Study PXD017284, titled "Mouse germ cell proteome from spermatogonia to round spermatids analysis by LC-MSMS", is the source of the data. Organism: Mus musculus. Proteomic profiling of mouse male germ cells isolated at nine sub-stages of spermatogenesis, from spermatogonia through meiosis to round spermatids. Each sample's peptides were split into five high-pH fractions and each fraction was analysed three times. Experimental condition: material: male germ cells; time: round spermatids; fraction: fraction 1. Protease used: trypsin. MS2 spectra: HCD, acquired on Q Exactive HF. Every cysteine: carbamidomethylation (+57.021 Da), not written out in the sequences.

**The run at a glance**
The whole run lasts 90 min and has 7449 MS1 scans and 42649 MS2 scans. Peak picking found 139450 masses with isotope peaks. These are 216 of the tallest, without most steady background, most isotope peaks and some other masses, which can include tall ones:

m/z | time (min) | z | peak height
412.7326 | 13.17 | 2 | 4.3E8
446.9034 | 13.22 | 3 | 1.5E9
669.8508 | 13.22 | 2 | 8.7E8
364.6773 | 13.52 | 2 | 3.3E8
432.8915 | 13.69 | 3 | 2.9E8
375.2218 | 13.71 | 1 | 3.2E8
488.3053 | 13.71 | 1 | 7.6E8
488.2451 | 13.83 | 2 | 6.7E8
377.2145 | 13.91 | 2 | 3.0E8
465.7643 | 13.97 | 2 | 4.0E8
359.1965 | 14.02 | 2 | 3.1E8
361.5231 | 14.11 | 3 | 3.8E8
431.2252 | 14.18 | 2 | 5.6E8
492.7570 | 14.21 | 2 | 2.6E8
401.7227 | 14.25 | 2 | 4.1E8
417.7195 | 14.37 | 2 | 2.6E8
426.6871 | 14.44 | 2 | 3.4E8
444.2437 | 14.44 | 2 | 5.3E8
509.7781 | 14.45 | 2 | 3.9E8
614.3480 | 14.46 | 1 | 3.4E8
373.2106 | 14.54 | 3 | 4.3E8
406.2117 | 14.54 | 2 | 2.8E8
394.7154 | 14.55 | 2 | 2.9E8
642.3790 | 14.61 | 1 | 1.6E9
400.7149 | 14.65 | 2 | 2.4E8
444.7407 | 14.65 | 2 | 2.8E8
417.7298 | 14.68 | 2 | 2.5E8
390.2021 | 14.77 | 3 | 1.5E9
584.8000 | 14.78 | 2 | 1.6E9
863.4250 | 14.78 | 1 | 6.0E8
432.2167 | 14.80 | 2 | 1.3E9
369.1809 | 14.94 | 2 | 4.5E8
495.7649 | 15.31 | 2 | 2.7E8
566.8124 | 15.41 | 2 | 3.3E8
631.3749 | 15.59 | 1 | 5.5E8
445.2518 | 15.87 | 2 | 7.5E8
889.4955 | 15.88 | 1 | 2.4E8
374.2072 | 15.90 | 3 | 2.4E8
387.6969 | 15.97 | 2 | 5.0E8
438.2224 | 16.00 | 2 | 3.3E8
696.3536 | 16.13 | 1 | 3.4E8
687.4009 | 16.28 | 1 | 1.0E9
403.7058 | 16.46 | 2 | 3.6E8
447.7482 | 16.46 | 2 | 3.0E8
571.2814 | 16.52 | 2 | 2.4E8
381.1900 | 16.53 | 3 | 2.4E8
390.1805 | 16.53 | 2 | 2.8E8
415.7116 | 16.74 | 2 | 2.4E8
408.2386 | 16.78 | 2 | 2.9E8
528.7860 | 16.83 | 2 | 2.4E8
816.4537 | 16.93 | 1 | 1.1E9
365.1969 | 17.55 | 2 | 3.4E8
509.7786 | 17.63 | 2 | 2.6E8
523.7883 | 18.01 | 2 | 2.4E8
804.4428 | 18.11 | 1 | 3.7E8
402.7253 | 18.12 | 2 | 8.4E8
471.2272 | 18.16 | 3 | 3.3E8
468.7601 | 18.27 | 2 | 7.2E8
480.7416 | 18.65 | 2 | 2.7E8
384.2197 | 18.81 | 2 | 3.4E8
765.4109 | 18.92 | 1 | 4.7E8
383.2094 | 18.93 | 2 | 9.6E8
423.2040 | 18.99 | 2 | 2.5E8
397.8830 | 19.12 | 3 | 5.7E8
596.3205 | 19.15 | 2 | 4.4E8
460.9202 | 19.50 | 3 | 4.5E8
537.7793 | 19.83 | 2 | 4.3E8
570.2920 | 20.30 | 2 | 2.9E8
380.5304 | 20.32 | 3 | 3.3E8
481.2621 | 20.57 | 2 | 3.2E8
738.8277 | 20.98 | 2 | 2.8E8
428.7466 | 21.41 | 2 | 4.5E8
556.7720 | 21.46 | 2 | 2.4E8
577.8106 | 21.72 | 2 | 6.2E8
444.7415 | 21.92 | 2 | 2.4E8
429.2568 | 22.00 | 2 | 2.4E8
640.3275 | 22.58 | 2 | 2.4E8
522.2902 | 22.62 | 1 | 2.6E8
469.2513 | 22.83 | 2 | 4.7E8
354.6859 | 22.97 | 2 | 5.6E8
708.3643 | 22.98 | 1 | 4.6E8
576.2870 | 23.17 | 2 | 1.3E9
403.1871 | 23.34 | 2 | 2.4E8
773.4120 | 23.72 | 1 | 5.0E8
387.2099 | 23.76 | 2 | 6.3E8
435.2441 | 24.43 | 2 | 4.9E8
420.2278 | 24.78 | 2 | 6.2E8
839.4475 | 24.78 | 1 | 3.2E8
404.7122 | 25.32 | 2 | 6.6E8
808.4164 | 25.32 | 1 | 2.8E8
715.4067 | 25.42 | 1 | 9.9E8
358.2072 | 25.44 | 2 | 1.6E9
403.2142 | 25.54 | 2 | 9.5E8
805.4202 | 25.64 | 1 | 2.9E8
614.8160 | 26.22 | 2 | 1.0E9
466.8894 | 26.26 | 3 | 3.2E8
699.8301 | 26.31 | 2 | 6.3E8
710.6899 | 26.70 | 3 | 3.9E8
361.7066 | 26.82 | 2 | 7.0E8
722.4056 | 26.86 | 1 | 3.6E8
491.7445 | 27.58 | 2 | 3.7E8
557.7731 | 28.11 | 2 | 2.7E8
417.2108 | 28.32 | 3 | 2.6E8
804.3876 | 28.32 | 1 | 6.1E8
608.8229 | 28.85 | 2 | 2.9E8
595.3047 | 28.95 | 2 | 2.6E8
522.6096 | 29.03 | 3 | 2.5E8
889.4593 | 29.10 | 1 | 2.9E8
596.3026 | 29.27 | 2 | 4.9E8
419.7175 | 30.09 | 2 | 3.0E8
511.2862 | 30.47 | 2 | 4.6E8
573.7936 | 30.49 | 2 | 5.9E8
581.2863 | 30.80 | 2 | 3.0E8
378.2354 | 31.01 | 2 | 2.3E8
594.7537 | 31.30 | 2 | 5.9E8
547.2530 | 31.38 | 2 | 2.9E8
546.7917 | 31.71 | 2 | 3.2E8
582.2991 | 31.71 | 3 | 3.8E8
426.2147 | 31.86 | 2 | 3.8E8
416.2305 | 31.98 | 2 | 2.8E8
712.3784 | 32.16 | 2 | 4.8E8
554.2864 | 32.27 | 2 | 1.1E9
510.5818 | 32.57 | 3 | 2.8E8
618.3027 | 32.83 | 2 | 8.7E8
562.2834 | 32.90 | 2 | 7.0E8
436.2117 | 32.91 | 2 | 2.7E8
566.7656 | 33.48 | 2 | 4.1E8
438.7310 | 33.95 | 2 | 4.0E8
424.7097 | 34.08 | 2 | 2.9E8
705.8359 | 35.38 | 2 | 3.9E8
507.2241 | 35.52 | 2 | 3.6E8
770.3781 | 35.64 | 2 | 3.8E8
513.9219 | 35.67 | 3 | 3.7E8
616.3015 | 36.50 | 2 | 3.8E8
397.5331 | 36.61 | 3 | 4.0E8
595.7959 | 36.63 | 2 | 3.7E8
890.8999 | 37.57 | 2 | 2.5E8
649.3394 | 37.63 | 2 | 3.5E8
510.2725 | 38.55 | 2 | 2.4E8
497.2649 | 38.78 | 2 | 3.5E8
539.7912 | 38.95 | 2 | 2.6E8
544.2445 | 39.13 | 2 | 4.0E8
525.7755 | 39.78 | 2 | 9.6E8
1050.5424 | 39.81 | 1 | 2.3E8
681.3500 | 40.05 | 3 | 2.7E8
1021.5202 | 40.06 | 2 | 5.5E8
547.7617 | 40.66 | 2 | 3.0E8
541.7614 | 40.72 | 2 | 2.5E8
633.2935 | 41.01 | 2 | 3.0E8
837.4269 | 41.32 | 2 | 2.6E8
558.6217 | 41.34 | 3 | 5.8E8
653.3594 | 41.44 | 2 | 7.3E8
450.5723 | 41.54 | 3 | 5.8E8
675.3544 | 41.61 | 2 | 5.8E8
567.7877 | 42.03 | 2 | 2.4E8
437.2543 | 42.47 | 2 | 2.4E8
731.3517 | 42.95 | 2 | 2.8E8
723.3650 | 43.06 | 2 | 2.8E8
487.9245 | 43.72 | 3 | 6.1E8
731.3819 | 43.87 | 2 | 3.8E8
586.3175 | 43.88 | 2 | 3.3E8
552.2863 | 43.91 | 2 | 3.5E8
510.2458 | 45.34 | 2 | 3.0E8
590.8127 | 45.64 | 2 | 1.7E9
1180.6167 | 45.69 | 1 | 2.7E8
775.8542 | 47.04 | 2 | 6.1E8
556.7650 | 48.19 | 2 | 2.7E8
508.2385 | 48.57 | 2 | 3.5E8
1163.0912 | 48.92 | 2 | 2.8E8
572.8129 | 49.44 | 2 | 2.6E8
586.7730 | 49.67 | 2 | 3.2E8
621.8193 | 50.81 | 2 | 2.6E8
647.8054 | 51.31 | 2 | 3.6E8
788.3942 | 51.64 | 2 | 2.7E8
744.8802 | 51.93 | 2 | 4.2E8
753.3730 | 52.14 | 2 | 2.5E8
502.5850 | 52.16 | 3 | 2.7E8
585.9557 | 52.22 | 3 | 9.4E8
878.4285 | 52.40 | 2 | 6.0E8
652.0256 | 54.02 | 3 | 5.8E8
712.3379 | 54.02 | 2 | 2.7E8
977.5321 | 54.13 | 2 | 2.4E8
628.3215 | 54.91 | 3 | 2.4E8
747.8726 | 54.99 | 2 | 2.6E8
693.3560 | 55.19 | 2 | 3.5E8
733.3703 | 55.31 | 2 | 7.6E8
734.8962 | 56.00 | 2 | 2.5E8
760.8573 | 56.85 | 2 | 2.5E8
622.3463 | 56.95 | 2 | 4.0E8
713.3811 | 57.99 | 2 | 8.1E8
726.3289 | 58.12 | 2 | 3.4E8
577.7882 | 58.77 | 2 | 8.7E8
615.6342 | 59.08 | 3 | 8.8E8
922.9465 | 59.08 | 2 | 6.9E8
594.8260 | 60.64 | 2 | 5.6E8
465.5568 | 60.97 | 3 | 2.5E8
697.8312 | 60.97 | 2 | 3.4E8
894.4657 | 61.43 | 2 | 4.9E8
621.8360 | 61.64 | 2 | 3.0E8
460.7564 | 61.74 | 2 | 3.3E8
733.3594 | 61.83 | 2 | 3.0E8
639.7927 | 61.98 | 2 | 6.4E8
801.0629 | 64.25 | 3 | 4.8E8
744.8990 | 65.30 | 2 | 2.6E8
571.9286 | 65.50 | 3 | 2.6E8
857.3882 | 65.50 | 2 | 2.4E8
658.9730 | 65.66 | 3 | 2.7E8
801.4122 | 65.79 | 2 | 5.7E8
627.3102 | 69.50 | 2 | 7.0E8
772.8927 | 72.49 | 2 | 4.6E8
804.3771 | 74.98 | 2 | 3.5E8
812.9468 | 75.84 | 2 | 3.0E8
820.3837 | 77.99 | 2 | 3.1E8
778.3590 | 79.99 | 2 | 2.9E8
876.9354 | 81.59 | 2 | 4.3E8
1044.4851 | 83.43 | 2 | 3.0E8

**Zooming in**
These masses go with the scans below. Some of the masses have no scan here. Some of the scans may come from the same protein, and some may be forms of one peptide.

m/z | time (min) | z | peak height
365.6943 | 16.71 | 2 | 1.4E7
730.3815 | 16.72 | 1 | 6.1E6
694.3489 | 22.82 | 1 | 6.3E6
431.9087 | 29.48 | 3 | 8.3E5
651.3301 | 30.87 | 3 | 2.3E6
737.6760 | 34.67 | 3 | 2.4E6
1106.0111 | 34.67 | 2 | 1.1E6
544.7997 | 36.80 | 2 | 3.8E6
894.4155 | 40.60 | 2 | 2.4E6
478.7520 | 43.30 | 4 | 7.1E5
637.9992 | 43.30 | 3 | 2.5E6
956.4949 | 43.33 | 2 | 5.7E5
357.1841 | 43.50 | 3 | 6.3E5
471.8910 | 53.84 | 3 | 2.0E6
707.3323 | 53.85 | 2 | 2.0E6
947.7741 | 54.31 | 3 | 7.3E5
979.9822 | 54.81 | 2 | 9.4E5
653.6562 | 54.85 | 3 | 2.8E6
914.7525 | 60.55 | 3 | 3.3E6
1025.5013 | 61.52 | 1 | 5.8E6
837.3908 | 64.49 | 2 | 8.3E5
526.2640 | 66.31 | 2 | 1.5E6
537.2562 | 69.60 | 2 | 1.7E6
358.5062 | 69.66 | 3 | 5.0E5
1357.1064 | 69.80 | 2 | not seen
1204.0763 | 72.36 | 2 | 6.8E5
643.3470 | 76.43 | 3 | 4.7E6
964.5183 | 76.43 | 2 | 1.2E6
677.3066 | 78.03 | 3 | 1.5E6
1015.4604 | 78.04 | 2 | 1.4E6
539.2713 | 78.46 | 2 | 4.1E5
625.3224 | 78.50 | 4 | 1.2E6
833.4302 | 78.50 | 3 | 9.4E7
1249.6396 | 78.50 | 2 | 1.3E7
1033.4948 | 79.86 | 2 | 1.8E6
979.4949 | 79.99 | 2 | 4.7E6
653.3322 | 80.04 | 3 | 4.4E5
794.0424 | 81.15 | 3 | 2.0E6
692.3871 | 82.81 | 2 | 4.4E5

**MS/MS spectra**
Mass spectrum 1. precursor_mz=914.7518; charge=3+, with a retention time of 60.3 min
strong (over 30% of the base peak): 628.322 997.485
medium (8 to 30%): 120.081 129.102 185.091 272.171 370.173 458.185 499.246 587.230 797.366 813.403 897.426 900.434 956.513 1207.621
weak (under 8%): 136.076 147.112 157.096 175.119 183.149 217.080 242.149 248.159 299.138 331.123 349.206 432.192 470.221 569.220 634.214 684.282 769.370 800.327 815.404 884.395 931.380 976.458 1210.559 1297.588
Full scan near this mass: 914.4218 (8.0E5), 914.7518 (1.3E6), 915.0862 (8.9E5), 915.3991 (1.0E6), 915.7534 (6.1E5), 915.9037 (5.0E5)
Peaks accounted for:
147.11 → y1 +K
997.49 → y15++
1297.59 → y20++
129.10 → y1-H2O
458.19 → int(NEDV)
120.08 → imm F
136.08 → imm Y
Possible sequences:
* M[Oxidation]GNWNEDVYLEEERMRHFLEK with an M+1 precursor | 20%
* QLEEKISDCAEANQELTAM[Oxidation]RM[Oxidation]SR | 15%
* anything else | 65%
More than one peptide fits the precursor and some of the fragments.

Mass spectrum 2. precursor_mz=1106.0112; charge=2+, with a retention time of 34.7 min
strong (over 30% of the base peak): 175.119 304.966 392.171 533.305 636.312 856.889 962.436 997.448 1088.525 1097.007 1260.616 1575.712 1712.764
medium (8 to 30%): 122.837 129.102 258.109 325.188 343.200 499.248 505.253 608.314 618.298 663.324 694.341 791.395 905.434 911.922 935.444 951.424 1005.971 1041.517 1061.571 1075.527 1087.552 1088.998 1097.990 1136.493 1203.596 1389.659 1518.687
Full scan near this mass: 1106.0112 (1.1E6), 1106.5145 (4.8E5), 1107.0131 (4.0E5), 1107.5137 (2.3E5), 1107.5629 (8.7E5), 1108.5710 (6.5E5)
Peaks accounted for:
175.12 → y1 +R
392.17 → y3 +GC
505.25 → y4 +L
663.32 → y6 +SA
791.40 → y7 +Q
905.43 → y8 +N
962.44 → y9 +G
1075.53 → y10 +L
1203.60 → y11 +Q
1260.62 → y12 +G
1389.66 → y13 +E
1518.69 → y14 +E
1575.71 → y15 +G
1712.76 → y16 +H
856.89 → y16++
1005.97 → y19++ +GLQ
258.11 → b3 +EAG
499.25 → b5 +LQ
636.31 → b6 +H
951.42 → b9 +GEE
1136.49 → b11 +GQ
911.92 → y17-H2O++
997.45 → y19-NH3++
618.30 → b6-H2O
608.31 → a6
1097.01 → p-H2O++
Possible sequences:
* EAGLQHGEEGQLGNQSALGCR | 99%
Protein: Structure-specific endonuclease subunit SLX4 (Slx4, Q6P1D7)

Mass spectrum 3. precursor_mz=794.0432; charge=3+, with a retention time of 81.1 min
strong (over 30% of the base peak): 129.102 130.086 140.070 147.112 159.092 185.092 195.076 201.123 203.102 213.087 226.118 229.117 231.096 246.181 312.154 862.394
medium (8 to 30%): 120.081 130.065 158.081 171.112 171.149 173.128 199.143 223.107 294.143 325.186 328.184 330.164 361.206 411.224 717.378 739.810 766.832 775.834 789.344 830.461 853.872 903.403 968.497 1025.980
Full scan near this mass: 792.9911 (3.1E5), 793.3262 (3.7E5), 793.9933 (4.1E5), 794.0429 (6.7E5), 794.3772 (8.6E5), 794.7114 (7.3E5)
Peaks accounted for:
147.11 → y1 +K
246.18 → y2 +V
361.21 → y3 +D
717.38 → y7
830.46 → y8 +I
862.39 → y15++
1025.98 → y18++ +VEV
231.10 → b2 +ET
330.16 → b3 +V
129.10 → y1-H2O
130.09 → y1-NH3
853.87 → y15-NH3++
213.09 → b2-H2O
312.15 → b3-H2O
411.22 → b4-H2O
203.10 → a2
171.11 → int(IG)
171.15 → int(VV-CO)
173.13 → int(TV-CO)
199.14 → int(VV)
201.12 → int(TV)
226.12 → int(PQ)
229.12 → int(VE)
325.19 → int(VPQ)
328.18 → int(VVE)
159.09 → imm W
Possible sequences:
* ETVVEVPQVTWEDIGGLEDVK with a calcium ion in place of two protons (+37.947 Da); the site is not settled | 40%
* anything else | 60%
Protein: Transitional endoplasmic reticulum ATPase (Vcp, Q01853), if the peptide is right

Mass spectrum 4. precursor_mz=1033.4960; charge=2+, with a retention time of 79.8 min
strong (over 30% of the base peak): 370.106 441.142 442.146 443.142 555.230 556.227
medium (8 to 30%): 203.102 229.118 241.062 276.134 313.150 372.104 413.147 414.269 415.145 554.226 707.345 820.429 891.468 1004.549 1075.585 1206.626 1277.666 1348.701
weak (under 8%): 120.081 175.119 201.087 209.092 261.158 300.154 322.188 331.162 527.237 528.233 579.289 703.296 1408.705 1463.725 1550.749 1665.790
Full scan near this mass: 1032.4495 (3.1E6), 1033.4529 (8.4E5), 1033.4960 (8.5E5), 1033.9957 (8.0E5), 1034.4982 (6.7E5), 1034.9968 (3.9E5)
Peaks accounted for:
175.12 → y1 +R
322.19 → y2 +F
579.29 → y4 +QE
707.35 → y5 +Q
820.43 → y6 +L
891.47 → y7 +A
1004.55 → y8 +L
1075.59 → y9 +A
1206.63 → y10 +M
1277.67 → y11 +A
1348.70 → y12 +A
1463.73 → y13 +D
1550.75 → y14 +S
1665.79 → y15 +D
229.12 → b2 +LD
300.15 → b3 +A
120.08 → imm F
Possible sequences:
* LDATDSDAAMALALQQEFR | 99%
Protein: Structure-specific endonuclease subunit SLX4 (Slx4, Q6P1D7)

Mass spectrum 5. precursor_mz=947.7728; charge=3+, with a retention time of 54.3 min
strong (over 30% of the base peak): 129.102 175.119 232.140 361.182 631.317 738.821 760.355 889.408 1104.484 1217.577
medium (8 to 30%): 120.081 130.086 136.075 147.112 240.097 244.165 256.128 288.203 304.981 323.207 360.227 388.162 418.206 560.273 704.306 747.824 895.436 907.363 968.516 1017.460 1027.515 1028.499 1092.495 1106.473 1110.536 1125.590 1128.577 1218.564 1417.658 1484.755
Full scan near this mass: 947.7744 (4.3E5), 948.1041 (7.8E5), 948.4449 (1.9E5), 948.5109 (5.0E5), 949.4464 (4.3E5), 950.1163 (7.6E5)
Peaks accounted for:
175.12 → y1 +R
418.21 → y4 +AGD
560.27 → y6 +AA
631.32 → y7 +A
760.36 → y8 +E
889.41 → y9 +E
1017.46 → y10 +Q
1104.48 → y11 +S
1217.58 → y12 +L
388.16 → b3 +QQM
1218.56 → y23-H2O++
240.10 → b2-NH3
704.31 → b12-NH3++
747.82 → b13-NH3++
120.08 → imm F
Possible sequences:
* QQMLHAQTFHSDSLLSQEEAAAAGDR | 90%
Protein: CDP-diacylglycerol--glycerol-3-phosphate 3-phosphatidyltransferase, mitochondrial (Pgs1, Q8BHF7)

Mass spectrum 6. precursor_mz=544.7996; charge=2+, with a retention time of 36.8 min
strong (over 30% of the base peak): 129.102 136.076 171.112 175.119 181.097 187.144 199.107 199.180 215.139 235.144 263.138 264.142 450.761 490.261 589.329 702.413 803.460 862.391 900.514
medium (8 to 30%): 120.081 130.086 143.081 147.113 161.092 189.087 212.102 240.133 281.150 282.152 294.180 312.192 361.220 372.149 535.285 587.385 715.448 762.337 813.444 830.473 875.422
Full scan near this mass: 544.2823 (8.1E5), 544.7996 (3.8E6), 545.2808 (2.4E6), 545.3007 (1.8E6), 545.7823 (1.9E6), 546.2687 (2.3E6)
Peaks accounted for:
147.11 → y1 +K
589.33 → y5
702.41 → y6 +L
129.10 → y1-H2O
130.09 → y1-NH3
813.44 → y7-H2O
240.13 → b2-H2O
Possible sequences:
* EKELKDAQK | 80%
* anything else | 20%
Protein: Structural maintenance of chromosomes protein 2 (Smc2, Q8CG48), if the peptide is right

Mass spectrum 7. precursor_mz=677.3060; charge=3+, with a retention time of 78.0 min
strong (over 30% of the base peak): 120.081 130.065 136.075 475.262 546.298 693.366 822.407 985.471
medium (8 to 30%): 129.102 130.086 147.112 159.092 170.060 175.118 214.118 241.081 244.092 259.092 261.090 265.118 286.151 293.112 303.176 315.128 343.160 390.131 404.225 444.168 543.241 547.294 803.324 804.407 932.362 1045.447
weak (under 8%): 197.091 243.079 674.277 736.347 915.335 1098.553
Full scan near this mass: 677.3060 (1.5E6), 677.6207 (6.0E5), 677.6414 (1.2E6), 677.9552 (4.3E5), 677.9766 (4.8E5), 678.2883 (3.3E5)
Peaks accounted for:
175.12 → y1 +R
303.18 → y2 +Q
404.23 → y3 +T
475.26 → y4 +A
546.30 → y5 +A
693.37 → y6 +F
822.41 → y7 +E
985.47 → y8 +Y
1098.55 → y9 +I
214.12 → b2 +VN
343.16 → b3 +E
543.24 → b5 +AE
674.28 → b6 +M
803.32 → b7 +E
932.36 → b8 +E
1045.45 → b9 +I
286.15 → y2-NH3
197.09 → b2-NH3
915.34 → b8-NH3
241.08 → int(EE-H2O)
243.08 → int(EM-H2O)
244.09 → int(NE)
259.09 → int(EE)
261.09 → int(EM)
265.12 → int(YE-CO)
293.11 → int(YE)
315.13 → int(NEA)
390.13 → int(EME)
444.17 → int(NEAE)
120.08 → imm F
136.08 → imm Y
Possible sequences:
* VNEAEMEEIYEFAATQR | 99%
Protein: Structure-specific endonuclease subunit SLX4 (Slx4, Q6P1D7)

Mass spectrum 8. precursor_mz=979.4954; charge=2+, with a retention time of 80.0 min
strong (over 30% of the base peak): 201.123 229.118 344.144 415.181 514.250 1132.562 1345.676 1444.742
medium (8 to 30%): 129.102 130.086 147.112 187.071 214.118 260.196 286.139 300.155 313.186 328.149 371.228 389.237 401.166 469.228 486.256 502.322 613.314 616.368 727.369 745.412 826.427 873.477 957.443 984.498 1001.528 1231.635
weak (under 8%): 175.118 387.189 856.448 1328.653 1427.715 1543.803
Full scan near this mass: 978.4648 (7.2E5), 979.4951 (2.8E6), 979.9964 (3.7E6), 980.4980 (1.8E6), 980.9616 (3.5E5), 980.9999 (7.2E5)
Peaks accounted for:
147.11 → y1 +K
260.20 → y2 +L
389.24 → y3 +E
502.32 → y4 +L
616.37 → y5 +N
745.41 → y6 +E
1001.53 → y8 +QQ
1132.56 → y9 +M
1231.64 → y10 +V
1345.68 → y11 +N
1444.74 → y12 +V
1543.80 → y13 +V
229.12 → b2 +DL
344.14 → b3 +D
415.18 → b4 +A
514.25 → b5 +V
613.31 → b6 +V
826.43 → b8 +NV
129.10 → y1-H2O
130.09 → y1-NH3
371.23 → y3-H2O
856.45 → y7-NH3
984.50 → y8-NH3
1328.65 → y11-NH3
1427.72 → y12-NH3
201.12 → a2
387.19 → a4
486.26 → a5
187.07 → int(DA)
214.12 → int(VN)
286.14 → int(DAV)
300.16 → int(LDA)
313.19 → int(VVN)
Possible sequences:
* DLDAVVNVMQQENLELK | 99%
Protein: Transforming acidic coiled-coil-containing protein 3 (Tacc3, Q9JJ11)

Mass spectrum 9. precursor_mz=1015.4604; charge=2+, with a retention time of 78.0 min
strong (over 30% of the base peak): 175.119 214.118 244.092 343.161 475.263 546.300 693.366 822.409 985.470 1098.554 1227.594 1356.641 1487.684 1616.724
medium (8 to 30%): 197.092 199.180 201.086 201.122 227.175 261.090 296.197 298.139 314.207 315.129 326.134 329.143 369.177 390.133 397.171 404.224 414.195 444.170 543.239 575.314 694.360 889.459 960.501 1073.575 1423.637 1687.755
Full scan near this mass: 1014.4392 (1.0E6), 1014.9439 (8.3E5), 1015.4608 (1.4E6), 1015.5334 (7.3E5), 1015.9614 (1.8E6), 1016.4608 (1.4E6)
Same neutral mass as scan 7, at another charge and at about the same time. Shared peaks include scan 7's y1, y3, y4, y5, y6, y7, y8 and y9.
Peaks accounted for:
175.12 → y1 +R
404.22 → y3 +TQ
475.26 → y4 +A
546.30 → y5 +A
693.37 → y6 +F
822.41 → y7 +E
985.47 → y8 +Y
1098.55 → y9 +I
1227.59 → y10 +E
1356.64 → y11 +E
1487.68 → y12 +M
1616.72 → y13 +E
1687.76 → y14 +A
214.12 → b2 +VN
343.16 → b3 +E
414.20 → b4 +A
543.24 → b5 +E
197.09 → b2-NH3
326.13 → b3-NH3
397.17 → b4-NH3
201.09 → int(EA)
244.09 → int(NE)
261.09 → int(EM)
315.13 → int(NEA)
390.13 → int(EME)
444.17 → int(NEAE)
Possible sequences:
* VNEAEMEEIYEFAATQR | 99%
Protein: Structure-specific endonuclease subunit SLX4 (Slx4, Q6P1D7)
Likely co-fragmented peptide: LISLTDENALAGNEELTVK [z=2] - b2 227.18, b3 314.21, y8 889.46, y9 960.50, y10 1073.58

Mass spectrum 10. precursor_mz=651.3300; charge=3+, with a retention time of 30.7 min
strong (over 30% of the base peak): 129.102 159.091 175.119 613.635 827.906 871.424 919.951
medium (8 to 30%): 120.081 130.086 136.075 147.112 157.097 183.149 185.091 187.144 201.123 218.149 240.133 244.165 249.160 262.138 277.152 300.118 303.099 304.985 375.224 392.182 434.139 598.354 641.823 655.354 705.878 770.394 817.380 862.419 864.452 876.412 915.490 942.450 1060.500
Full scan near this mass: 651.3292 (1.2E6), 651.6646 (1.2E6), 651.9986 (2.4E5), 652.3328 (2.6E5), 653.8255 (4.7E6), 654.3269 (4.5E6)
Peaks accounted for:
175.12 → y1 +R
655.35 → y11++
705.88 → y12++ +T
770.39 → y13++ +E
827.91 → y14++ +D
871.42 → y15++ +S
919.95 → y16++ +P
613.64 → y16+++
862.42 → y15-H2O++
183.15 → a2
300.12 → int(PSD)
Possible sequences:
* IPSDETAQQTPRPNLER | 90%
Protein: Structure-specific endonuclease subunit SLX4 (Slx4, Q6P1D7)

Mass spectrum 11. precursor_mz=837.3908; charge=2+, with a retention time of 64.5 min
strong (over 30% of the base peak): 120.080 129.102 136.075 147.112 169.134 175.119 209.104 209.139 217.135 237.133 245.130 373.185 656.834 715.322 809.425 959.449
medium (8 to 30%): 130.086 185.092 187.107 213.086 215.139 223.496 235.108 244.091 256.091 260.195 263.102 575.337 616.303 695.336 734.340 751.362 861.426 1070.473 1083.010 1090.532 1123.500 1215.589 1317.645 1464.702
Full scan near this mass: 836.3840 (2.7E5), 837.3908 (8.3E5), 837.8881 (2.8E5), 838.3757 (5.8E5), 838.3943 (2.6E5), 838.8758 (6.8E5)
Peaks accounted for:
147.11 → y1 +K
715.32 → y7
959.45 → b8
129.10 → y1-H2O
130.09 → y1-NH3
1070.47 → y10-NH3
373.19 → int(PFQ)
120.08 → imm F
Possible sequences:
* LNDPFQPFPGN[Deamidated]DSPK | 40%
* anything else | 60%
Protein: Epidermal growth factor receptor substrate 15 (Eps15, P42567), if the peptide is right

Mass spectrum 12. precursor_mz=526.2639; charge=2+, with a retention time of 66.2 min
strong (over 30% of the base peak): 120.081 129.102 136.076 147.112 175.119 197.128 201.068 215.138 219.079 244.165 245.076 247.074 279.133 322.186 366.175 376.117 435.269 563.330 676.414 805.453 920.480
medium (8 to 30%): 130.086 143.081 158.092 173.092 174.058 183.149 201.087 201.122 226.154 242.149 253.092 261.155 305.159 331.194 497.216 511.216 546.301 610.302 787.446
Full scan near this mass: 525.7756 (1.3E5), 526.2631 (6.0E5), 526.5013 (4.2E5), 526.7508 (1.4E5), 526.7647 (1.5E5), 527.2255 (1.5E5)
Peaks accounted for:
175.12 → y1 +R
322.19 → y2 +F
435.27 → y3 +L
563.33 → y4 +Q
676.41 → y5 +L
805.45 → y6 +E
920.48 → y7 +D
247.07 → b2 +MD
376.12 → b3 +E
158.09 → y1-NH3
305.16 → y2-NH3
546.30 → y4-NH3
787.45 → y6-H2O
219.08 → a2
242.15 → int(LQ)
245.08 → int(DE)
120.08 → imm F
Possible sequences:
* MDELQLFR | 99%
Protein: Transitional endoplasmic reticulum ATPase (Vcp, Q01853)

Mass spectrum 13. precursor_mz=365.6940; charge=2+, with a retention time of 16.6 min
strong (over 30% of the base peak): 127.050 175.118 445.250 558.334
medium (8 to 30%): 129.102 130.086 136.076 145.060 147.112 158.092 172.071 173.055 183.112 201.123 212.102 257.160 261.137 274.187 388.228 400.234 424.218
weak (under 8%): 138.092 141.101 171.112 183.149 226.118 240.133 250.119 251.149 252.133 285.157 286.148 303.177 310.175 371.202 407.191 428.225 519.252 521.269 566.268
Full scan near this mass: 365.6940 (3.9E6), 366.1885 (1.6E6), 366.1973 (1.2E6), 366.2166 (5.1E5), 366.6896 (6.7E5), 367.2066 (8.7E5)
Peaks accounted for:
175.12 → y1 +R
274.19 → y2 +V
388.23 → y3 +N
445.25 → y4 +G
558.33 → y5 +L
173.06 → b2 +GD
158.09 → y1-NH3
257.16 → y2-NH3
371.20 → y3-NH3
428.23 → y4-NH3
145.06 → a2
171.11 → int(LG)
172.07 → int(GN)
285.16 → int(LGN)
Possible sequences:
* GDLGNVR | 98%
Protein: Copper chaperone for superoxide dismutase (Ccs, Q9WU84)

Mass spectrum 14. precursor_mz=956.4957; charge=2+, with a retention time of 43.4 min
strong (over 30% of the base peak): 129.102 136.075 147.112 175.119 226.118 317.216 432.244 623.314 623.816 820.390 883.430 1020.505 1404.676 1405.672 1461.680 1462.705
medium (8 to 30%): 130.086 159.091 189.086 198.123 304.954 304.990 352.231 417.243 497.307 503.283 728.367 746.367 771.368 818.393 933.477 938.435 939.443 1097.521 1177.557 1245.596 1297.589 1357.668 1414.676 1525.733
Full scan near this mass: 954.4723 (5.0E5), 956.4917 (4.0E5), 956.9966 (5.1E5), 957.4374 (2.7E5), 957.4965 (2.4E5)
Peaks accounted for:
147.11 → y1 +K
317.22 → y3 +GI
432.24 → y4 +N[Deamidated]
503.28 → y5 +A
746.37 → y7 +NE
883.43 → y8 +H
1097.52 → y10 +DV
1357.67 → y12 +LF
1414.68 → y13 +G
129.10 → y1-H2O
130.09 → y1-NH3
728.37 → y7-H2O
1525.73 → y14-NH3
352.23 → b3-H2O
818.39 → b15-NH3++
Possible sequences:
* KIQQGLFDVHNEAN[Deamidated]GIK | 99%
Protein: Ras-related protein Rab-2B (Rab2b, P59279)

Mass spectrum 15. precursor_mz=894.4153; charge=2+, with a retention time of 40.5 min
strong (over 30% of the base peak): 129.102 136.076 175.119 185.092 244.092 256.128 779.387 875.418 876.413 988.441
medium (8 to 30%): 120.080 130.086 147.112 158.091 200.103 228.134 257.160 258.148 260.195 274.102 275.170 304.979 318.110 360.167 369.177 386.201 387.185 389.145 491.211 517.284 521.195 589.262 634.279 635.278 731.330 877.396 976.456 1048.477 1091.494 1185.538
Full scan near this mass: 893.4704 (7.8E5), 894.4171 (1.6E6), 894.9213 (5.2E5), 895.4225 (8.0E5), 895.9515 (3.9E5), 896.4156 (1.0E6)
Peaks accounted for:
147.11 → y1 +K
275.17 → y2 +Q
200.10 → b2 +AQ
129.10 → y1-H2O
130.09 → y1-NH3
257.16 → y2-H2O
258.15 → y2-NH3
386.20 → y3-H2O
387.19 → y3-NH3
Possible sequences:
* AQMQNHSLEMTLEQK | 60%
* anything else | 40%
Protein: Transforming acidic coiled-coil-containing protein 3 (Tacc3, Q9JJ11), if the peptide is right

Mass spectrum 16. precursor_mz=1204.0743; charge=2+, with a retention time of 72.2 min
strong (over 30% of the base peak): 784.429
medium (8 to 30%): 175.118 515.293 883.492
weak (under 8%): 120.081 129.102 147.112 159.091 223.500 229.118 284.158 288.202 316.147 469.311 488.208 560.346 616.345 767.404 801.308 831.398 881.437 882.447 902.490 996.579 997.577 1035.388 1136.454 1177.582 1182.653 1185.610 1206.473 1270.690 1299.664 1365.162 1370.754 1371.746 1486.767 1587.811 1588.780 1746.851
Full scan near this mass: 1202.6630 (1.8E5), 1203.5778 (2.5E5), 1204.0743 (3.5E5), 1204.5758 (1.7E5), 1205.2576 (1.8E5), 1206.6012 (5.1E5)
Peaks accounted for:
175.12 → y1 +R
515.29 → y5
616.35 → y6 +T
784.43 → y8 +PA
883.49 → y9 +V
996.58 → y10 +L
1182.65 → y11 +W
1370.75 → y13 +TS
1136.45 → b11
767.40 → y8-NH3
284.16 → b3-H2O
229.12 → int(LD)
316.15 → int(SLD)
159.09 → imm W
997.58 → y10 M+1
1371.75 → y13 M+1
Possible sequences:
* TSLDEDSATDTSWLVPATPGVSR with an M+2 precursor | 90%
Protein: Structure-specific endonuclease subunit SLX4 (Slx4, Q6P1D7)

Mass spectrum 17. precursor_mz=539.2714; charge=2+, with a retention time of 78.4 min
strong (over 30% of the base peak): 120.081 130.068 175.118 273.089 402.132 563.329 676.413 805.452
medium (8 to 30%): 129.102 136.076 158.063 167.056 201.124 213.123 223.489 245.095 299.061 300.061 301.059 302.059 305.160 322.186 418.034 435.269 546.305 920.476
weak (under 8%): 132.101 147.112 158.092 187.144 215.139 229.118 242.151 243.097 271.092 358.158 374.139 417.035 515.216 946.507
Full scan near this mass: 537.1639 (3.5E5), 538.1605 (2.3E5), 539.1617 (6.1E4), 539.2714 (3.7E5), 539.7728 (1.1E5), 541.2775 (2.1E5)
Relative to scan 12, the neutral mass is about 26.01 Da heavier. Recurring here: that scan's y1, y2, y3, y4, y5, y6 and y7. Shifted by that mass: that scan's b2 to 273.09, b3 to 402.13.
Peaks accounted for:
175.12 → y1 +R
322.19 → y2 +F
435.27 → y3 +L
563.33 → y4 +Q
676.41 → y5 +L
805.45 → y6 +E
920.48 → y7 +D
158.06 → b1 +[Delta:H(2)C(2)]-M
273.09 → b2 +D
402.13 → b3 +E
515.22 → b4 +L
158.09 → y1-NH3
305.16 → y2-NH3
546.31 → y4-NH3
130.07 → a1
245.10 → a2
374.14 → a3
242.15 → int(LQ)
358.16 → int(DEL)
120.08 → imm F
Possible sequences:
* [Delta:H(2)C(2)]-MDELQLFR | 90%
Protein: Transitional endoplasmic reticulum ATPase (Vcp, Q01853)

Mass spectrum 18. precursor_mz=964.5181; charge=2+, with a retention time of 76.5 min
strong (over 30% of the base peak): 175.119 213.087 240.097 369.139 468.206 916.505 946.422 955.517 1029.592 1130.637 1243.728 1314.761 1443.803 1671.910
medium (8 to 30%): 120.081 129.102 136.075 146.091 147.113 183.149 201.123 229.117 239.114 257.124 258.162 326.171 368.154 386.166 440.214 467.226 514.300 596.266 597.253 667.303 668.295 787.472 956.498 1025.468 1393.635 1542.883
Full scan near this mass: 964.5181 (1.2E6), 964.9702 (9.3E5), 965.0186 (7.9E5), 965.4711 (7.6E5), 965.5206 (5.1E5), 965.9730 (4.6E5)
Peaks accounted for:
175.12 → y1 +R
787.47 → y6
916.51 → y7 +E
1029.59 → y8 +L
1130.64 → y9 +T
1243.73 → y10 +I
1314.76 → y11 +A
1443.80 → y12 +E
1542.88 → y13 +V
1671.91 → y14 +E
257.12 → b2 +QQ
386.17 → b3 +E
239.11 → b2-H2O
240.10 → b2-NH3
368.15 → b3-H2O
369.14 → b3-NH3
467.23 → b4-H2O
468.21 → b4-NH3
596.27 → b5-H2O
597.25 → b5-NH3
667.30 → b6-H2O
668.30 → b6-NH3
955.52 → p-H2O++
201.12 → int(EV-CO)
229.12 → int(EV)
Possible sequences:
* QQEVEAITLELEELKR | 99%
Protein: Structural maintenance of chromosomes protein 2 (Smc2, Q8CG48)

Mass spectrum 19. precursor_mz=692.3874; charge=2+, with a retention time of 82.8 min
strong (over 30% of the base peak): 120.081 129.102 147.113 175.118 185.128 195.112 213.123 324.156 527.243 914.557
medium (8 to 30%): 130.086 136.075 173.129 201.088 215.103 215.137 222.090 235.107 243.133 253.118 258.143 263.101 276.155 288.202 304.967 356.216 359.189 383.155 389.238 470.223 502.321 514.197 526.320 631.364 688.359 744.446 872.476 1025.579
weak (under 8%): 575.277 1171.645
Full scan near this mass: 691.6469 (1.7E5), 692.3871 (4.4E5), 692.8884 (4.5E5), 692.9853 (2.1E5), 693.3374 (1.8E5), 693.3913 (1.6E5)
Peaks accounted for:
147.11 → y1 +K
276.16 → y2 +E
389.24 → y3 +L
502.32 → y4 +I
631.36 → y5 +E
744.45 → y6 +I
914.56 → y8 +GL
1171.65 → y10 +EQ
213.12 → b2 +[Delta:H(2)C(2)]-VS
470.22 → b4 +EQ
527.24 → b5 +G
129.10 → y1-H2O
130.09 → y1-NH3
258.14 → y2-H2O
1025.58 → y9-NH3
195.11 → b2-H2O
324.16 → b3-H2O
185.13 → a2
215.14 → int(IE-CO)
243.13 → int(IE)
356.22 → int(LIE)
Possible sequences:
* [Delta:H(2)C(2)]-VSEQGLIEILEK | 90%
Protein: Programmed cell death protein 5 (Pdcd5, P56812)

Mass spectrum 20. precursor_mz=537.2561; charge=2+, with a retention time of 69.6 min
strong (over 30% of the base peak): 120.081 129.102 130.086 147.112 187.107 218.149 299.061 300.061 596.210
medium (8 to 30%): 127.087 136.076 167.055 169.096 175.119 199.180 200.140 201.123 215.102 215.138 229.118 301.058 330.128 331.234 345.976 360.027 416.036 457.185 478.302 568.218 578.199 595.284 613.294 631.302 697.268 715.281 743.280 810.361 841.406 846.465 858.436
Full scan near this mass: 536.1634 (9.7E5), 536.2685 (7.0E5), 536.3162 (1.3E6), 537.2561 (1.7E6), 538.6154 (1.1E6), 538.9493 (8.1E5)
Peaks accounted for:
147.11 → y1 +K
218.15 → y2 +A
331.23 → y3 +L
478.30 → y4 +F
631.30 → y5 +E[Cation:Al]
215.10 → b2 +DV
330.13 → b3 +D
596.21 → b5 +LE[Cation:Al]
743.28 → b6 +F
129.10 → y1-H2O
130.09 → y1-NH3
200.14 → y2-H2O
201.12 → y2-NH3
613.29 → y5-H2O
841.41 → y7-H2O
578.20 → b5-H2O
187.11 → a2
568.22 → a5
715.28 → a6
229.12 → int(DL)
120.08 → imm F
Possible sequences:
* DVDLEFLAK plus an aluminium ion in place of three protons (+23.958 Da), site not determined | 90%
Protein: Transitional endoplasmic reticulum ATPase (Vcp, Q01853)

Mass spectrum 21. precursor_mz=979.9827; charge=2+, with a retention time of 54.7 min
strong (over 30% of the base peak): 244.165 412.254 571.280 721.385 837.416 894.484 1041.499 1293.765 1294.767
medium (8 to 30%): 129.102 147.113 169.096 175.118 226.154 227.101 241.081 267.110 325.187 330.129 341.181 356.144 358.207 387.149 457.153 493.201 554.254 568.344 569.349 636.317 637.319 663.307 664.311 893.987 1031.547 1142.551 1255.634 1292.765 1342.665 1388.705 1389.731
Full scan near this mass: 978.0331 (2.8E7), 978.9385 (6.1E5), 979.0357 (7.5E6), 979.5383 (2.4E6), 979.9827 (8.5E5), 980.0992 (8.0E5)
Peaks accounted for:
175.12 → y1 +R
571.28 → y5
1041.50 → y9
1142.55 → y10 +T
1255.63 → y11 +L
1342.67 → y12 +S
837.42 → y15++ +PPH
554.25 → y5-NH3
Possible sequences:
* GIDPPHSLTPEMIPPSDR | 90%
Protein: Epidermal growth factor receptor substrate 15 (Eps15, P42567)

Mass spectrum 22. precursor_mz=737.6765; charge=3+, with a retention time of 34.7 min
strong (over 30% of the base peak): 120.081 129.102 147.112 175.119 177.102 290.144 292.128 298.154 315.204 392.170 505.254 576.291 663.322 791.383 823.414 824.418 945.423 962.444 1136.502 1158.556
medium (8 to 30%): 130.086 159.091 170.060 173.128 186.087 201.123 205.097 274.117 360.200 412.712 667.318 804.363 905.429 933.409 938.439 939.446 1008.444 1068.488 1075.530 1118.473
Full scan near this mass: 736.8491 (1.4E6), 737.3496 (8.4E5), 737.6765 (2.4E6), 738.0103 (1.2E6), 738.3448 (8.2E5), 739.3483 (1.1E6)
The same neutral mass as scan 2, at another charge and at about the same time. The peaks in common include scan 2's y1, y3, y4, y6, y7, y8, y9 and y10.
Peaks accounted for:
175.12 → y1 +R
392.17 → y3 +GC
505.25 → y4 +L
576.29 → y5 +A
663.32 → y6 +S
791.38 → y7 +Q
905.43 → y8 +N
962.44 → y9 +G
1075.53 → y10 +L
1008.44 → b10
1136.50 → b11 +Q
945.42 → y9-NH3
804.36 → b8-H2O
933.41 → b9-H2O
186.09 → int(GQ)
Possible sequences:
* EAGLQHGEEGQLGNQSALGCR | 99%
Protein: Structure-specific endonuclease subunit SLX4 (Slx4, Q6P1D7)

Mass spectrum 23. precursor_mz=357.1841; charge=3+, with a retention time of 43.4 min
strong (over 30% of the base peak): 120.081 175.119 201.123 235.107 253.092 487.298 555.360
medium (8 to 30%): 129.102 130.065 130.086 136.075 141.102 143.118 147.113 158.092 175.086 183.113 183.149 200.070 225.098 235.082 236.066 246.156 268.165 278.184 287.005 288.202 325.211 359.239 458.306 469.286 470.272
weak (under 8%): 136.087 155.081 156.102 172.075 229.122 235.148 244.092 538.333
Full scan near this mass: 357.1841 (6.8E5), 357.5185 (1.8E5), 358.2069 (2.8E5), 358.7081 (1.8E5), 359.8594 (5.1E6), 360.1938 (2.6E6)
Peaks accounted for:
175.12 → y1 +R
288.20 → y2 +L
458.31 → y4 +GL
555.36 → y5 +P
278.18 → y5++
158.09 → y1-NH3
538.33 → y5-NH3
235.11 → a2
268.17 → int(PGL)
120.08 → imm F
Possible sequences:
* DFDHPGLLR | 99%
Protein: Predicted gene, 57885 (Gm57885, A0A9L6KDR4)

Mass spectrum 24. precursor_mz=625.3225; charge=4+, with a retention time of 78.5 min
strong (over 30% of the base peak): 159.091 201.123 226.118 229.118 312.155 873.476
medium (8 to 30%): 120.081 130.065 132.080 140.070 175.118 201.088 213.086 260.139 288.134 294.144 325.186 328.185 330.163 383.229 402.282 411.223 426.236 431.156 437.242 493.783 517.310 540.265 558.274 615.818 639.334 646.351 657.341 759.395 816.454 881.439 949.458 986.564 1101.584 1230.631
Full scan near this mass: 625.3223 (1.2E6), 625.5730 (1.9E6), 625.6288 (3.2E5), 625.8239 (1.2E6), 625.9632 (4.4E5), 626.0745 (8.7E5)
Peaks accounted for:
175.12 → y1 +R
402.28 → y3 +VK
517.31 → y4 +D
646.35 → y5 +E
816.45 → y7 +GL
873.48 → y8 +G
437.24 → y8++
986.56 → y9 +I
493.78 → y9++
1101.58 → y10 +D
1230.63 → y11 +E
615.82 → y11++
330.16 → b3 +ETV
558.27 → b5 +VE
657.34 → b6 +V
213.09 → b2-H2O
312.16 → b3-H2O
411.22 → b4-H2O
540.27 → b5-H2O
639.33 → b6-H2O
201.12 → int(TV)
226.12 → int(PQ)
229.12 → int(VE)
260.14 → int(TW-CO)
288.13 → int(TW)
325.19 → int(VPQ)
328.19 → int(VVE)
426.24 → int(PQVT)
431.16 → int(WED)
159.09 → imm W
Possible sequences:
* ETVVEVPQVTWEDIGGLEDVKR | 99%
Protein: Transitional endoplasmic reticulum ATPase (Vcp, Q01853)

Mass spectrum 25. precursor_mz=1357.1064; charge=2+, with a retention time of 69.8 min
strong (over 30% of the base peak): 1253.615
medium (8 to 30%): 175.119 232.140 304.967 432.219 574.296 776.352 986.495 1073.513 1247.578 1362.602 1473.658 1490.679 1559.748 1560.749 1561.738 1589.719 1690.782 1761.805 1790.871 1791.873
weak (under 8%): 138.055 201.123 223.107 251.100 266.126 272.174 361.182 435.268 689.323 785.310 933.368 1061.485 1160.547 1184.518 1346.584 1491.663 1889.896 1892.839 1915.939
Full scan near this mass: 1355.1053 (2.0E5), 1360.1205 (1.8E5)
Peaks accounted for:
175.12 → y1 +R
232.14 → y2 +G
361.18 → y3 +E
432.22 → y4 +A
574.30 → y6 +AA
689.32 → y7 +D
776.35 → y8 +S
986.50 → y10 +PL
1073.51 → y11 +S
1160.55 → y12 +S
1247.58 → y13 +S
1362.60 → y14 +D
1490.68 → y15 +Q
1589.72 → y16 +V
1690.78 → y17 +T
1761.81 → y18 +A
1892.84 → y19 +M
201.12 → b2 +SL
1473.66 → y15-NH3
933.37 → b9-H2O
Possible sequences:
* SLGNN[Deamidated]GFEMATVQDSSSPLSDAAAEGR with an M+1 precursor | 70%
* SLGN[Deamidated]NGFEMATVQDSSSPLSDAAAEGR with an M+1 precursor | 15%
* SLGNNGFEMATVQDSSSPLSDAAAEGR with an M+2 precursor | 5%
The 1 Da shift has two readings: isotope or deamidation.
Protein: Break repair meiotic recombinase recruitment factor 1 (Brme1, Q6DIA7)

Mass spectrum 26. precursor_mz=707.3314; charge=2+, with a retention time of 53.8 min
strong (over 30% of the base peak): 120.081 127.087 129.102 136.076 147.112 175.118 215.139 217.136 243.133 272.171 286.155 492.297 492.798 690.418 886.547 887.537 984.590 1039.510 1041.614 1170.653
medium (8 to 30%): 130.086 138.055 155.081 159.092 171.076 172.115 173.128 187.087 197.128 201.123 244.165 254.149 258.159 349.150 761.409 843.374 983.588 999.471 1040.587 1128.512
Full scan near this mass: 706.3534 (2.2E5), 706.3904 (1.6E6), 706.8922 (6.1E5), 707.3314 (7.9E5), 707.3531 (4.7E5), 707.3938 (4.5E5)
Peaks accounted for:
147.11 → y1 +K
999.47 → y9
1128.51 → y10 +E
286.16 → b2 +VW
129.10 → y1-H2O
130.09 → y1-NH3
258.16 → a2
159.09 → imm W
Possible sequences:
* VWELSDIDHDGK | 90%
Protein: Epidermal growth factor receptor substrate 15 (Eps15, P42567)

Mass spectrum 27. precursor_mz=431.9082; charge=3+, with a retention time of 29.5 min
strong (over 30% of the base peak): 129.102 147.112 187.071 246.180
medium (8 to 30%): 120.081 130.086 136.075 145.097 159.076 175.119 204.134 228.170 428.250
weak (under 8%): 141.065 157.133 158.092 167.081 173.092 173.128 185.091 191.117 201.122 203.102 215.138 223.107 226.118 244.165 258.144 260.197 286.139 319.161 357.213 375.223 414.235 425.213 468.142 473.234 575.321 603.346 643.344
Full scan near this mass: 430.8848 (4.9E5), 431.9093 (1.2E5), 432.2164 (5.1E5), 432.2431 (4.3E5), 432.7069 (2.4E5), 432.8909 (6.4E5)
Peaks accounted for: nothing assigned
Possible sequences: no peptide assigned

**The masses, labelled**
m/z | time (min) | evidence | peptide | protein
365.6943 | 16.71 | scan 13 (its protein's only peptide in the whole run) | GDLGNVR | Ccs (rests on one peptide)
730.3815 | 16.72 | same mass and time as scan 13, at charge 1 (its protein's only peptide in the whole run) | GDLGNVR | Ccs (rests on one peptide)
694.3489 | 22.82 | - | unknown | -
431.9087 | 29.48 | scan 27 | unknown | -
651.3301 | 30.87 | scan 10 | IPSDETAQQTPRPNLER | Slx4
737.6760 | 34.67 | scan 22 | EAGLQHGEEGQLGNQSALGCR | Slx4
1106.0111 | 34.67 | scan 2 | EAGLQHGEEGQLGNQSALGCR | Slx4
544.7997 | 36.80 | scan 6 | EKELKDAQK (uncertain) | Smc2, if the peptide is right
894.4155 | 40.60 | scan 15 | AQMQNHSLEMTLEQK (uncertain) | Tacc3, if the peptide is right
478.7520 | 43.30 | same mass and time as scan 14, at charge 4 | KIQQGLFDVHNEAN[Deamidated]GIK | Rab2b
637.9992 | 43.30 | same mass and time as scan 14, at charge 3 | KIQQGLFDVHNEAN[Deamidated]GIK | Rab2b
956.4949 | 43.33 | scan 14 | KIQQGLFDVHNEAN[Deamidated]GIK | Rab2b
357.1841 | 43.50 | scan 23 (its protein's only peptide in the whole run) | DFDHPGLLR | Predicted gene, 57885 (A0A9L6KDR4) (rests on one peptide)
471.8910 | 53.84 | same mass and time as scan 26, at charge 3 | VWELSDIDHDGK | Eps15
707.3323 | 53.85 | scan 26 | VWELSDIDHDGK | Eps15
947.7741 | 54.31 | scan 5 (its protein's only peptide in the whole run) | QQMLHAQTFHSDSLLSQEEAAAAGDR | Pgs1 (rests on one peptide)
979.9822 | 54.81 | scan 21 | GIDPPHSLTPEMIPPSDR | Eps15
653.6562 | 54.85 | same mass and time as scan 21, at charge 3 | GIDPPHSLTPEMIPPSDR | Eps15
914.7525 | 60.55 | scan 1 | M[Oxidation]GNWNEDVYLEEERMRHFLEK with an M+1 precursor (only a guess) | -
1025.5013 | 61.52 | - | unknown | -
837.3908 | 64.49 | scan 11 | LNDPFQPFPGN[Deamidated]DSPK (only a guess) | Eps15, if the peptide is right
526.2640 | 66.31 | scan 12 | MDELQLFR | Vcp
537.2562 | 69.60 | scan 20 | DVDLEFLAK + an aluminium ion in place of three protons (+23.958 Da) (site open) | Vcp
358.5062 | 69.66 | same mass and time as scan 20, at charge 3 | DVDLEFLAK with an aluminium ion in place of three protons (+23.958 Da) (unlocalised) | Vcp
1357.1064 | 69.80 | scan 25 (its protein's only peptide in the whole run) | SLGNN[Deamidated]GFEMATVQDSSSPLSDAAAEGR with an M+1 precursor (uncertain) | Brme1 (rests on one peptide)
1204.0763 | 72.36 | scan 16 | TSLDEDSATDTSWLVPATPGVSR with an M+2 precursor | Slx4
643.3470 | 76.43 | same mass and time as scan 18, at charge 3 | QQEVEAITLELEELKR | Smc2
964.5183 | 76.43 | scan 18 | QQEVEAITLELEELKR | Smc2
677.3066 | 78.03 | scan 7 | VNEAEMEEIYEFAATQR | Slx4
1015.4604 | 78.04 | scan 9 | VNEAEMEEIYEFAATQR | Slx4
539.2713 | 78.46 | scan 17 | [Delta:H(2)C(2)]-MDELQLFR | Vcp
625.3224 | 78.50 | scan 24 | ETVVEVPQVTWEDIGGLEDVKR | Vcp
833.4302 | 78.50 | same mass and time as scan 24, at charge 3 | ETVVEVPQVTWEDIGGLEDVKR | Vcp
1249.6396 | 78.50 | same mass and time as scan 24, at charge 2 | ETVVEVPQVTWEDIGGLEDVKR | Vcp
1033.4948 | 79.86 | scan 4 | LDATDSDAAMALALQQEFR | Slx4
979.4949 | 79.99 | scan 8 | DLDAVVNVMQQENLELK | Tacc3
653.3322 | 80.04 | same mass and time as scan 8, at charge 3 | DLDAVVNVMQQENLELK | Tacc3
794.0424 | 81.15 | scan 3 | ETVVEVPQVTWEDIGGLEDVK, carrying a calcium ion in place of two protons (+37.947 Da) at an undetermined site (only a guess) | Vcp, if the peptide is right
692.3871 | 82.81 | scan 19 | [Delta:H(2)C(2)]-VSEQGLIEILEK | Pdcd5

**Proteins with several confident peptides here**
- Scans 2, 4, 7, 9, 10, 16 and 22: 5 peptides of Structure-specific endonuclease subunit SLX4 (Slx4, Q6P1D7). These scans cover residues 83-101, 660-676, 1014-1034, 1045-1067 and 1084-1100 of its 1565 residues.
- Scans 12, 17, 20 and 24: 3 peptides of Transitional endoplasmic reticulum ATPase (Vcp, Q01853). These scans cover residues 46-53, 466-487 and 669-677 of its 806 residues. Scan 3 may belong here too.
- Scans 21 and 26: 2 peptides of Epidermal growth factor receptor substrate 15 (Eps15, P42567). These scans cover residues 168-179 and 296-313 of its 897 residues. Scan 11 may belong here too.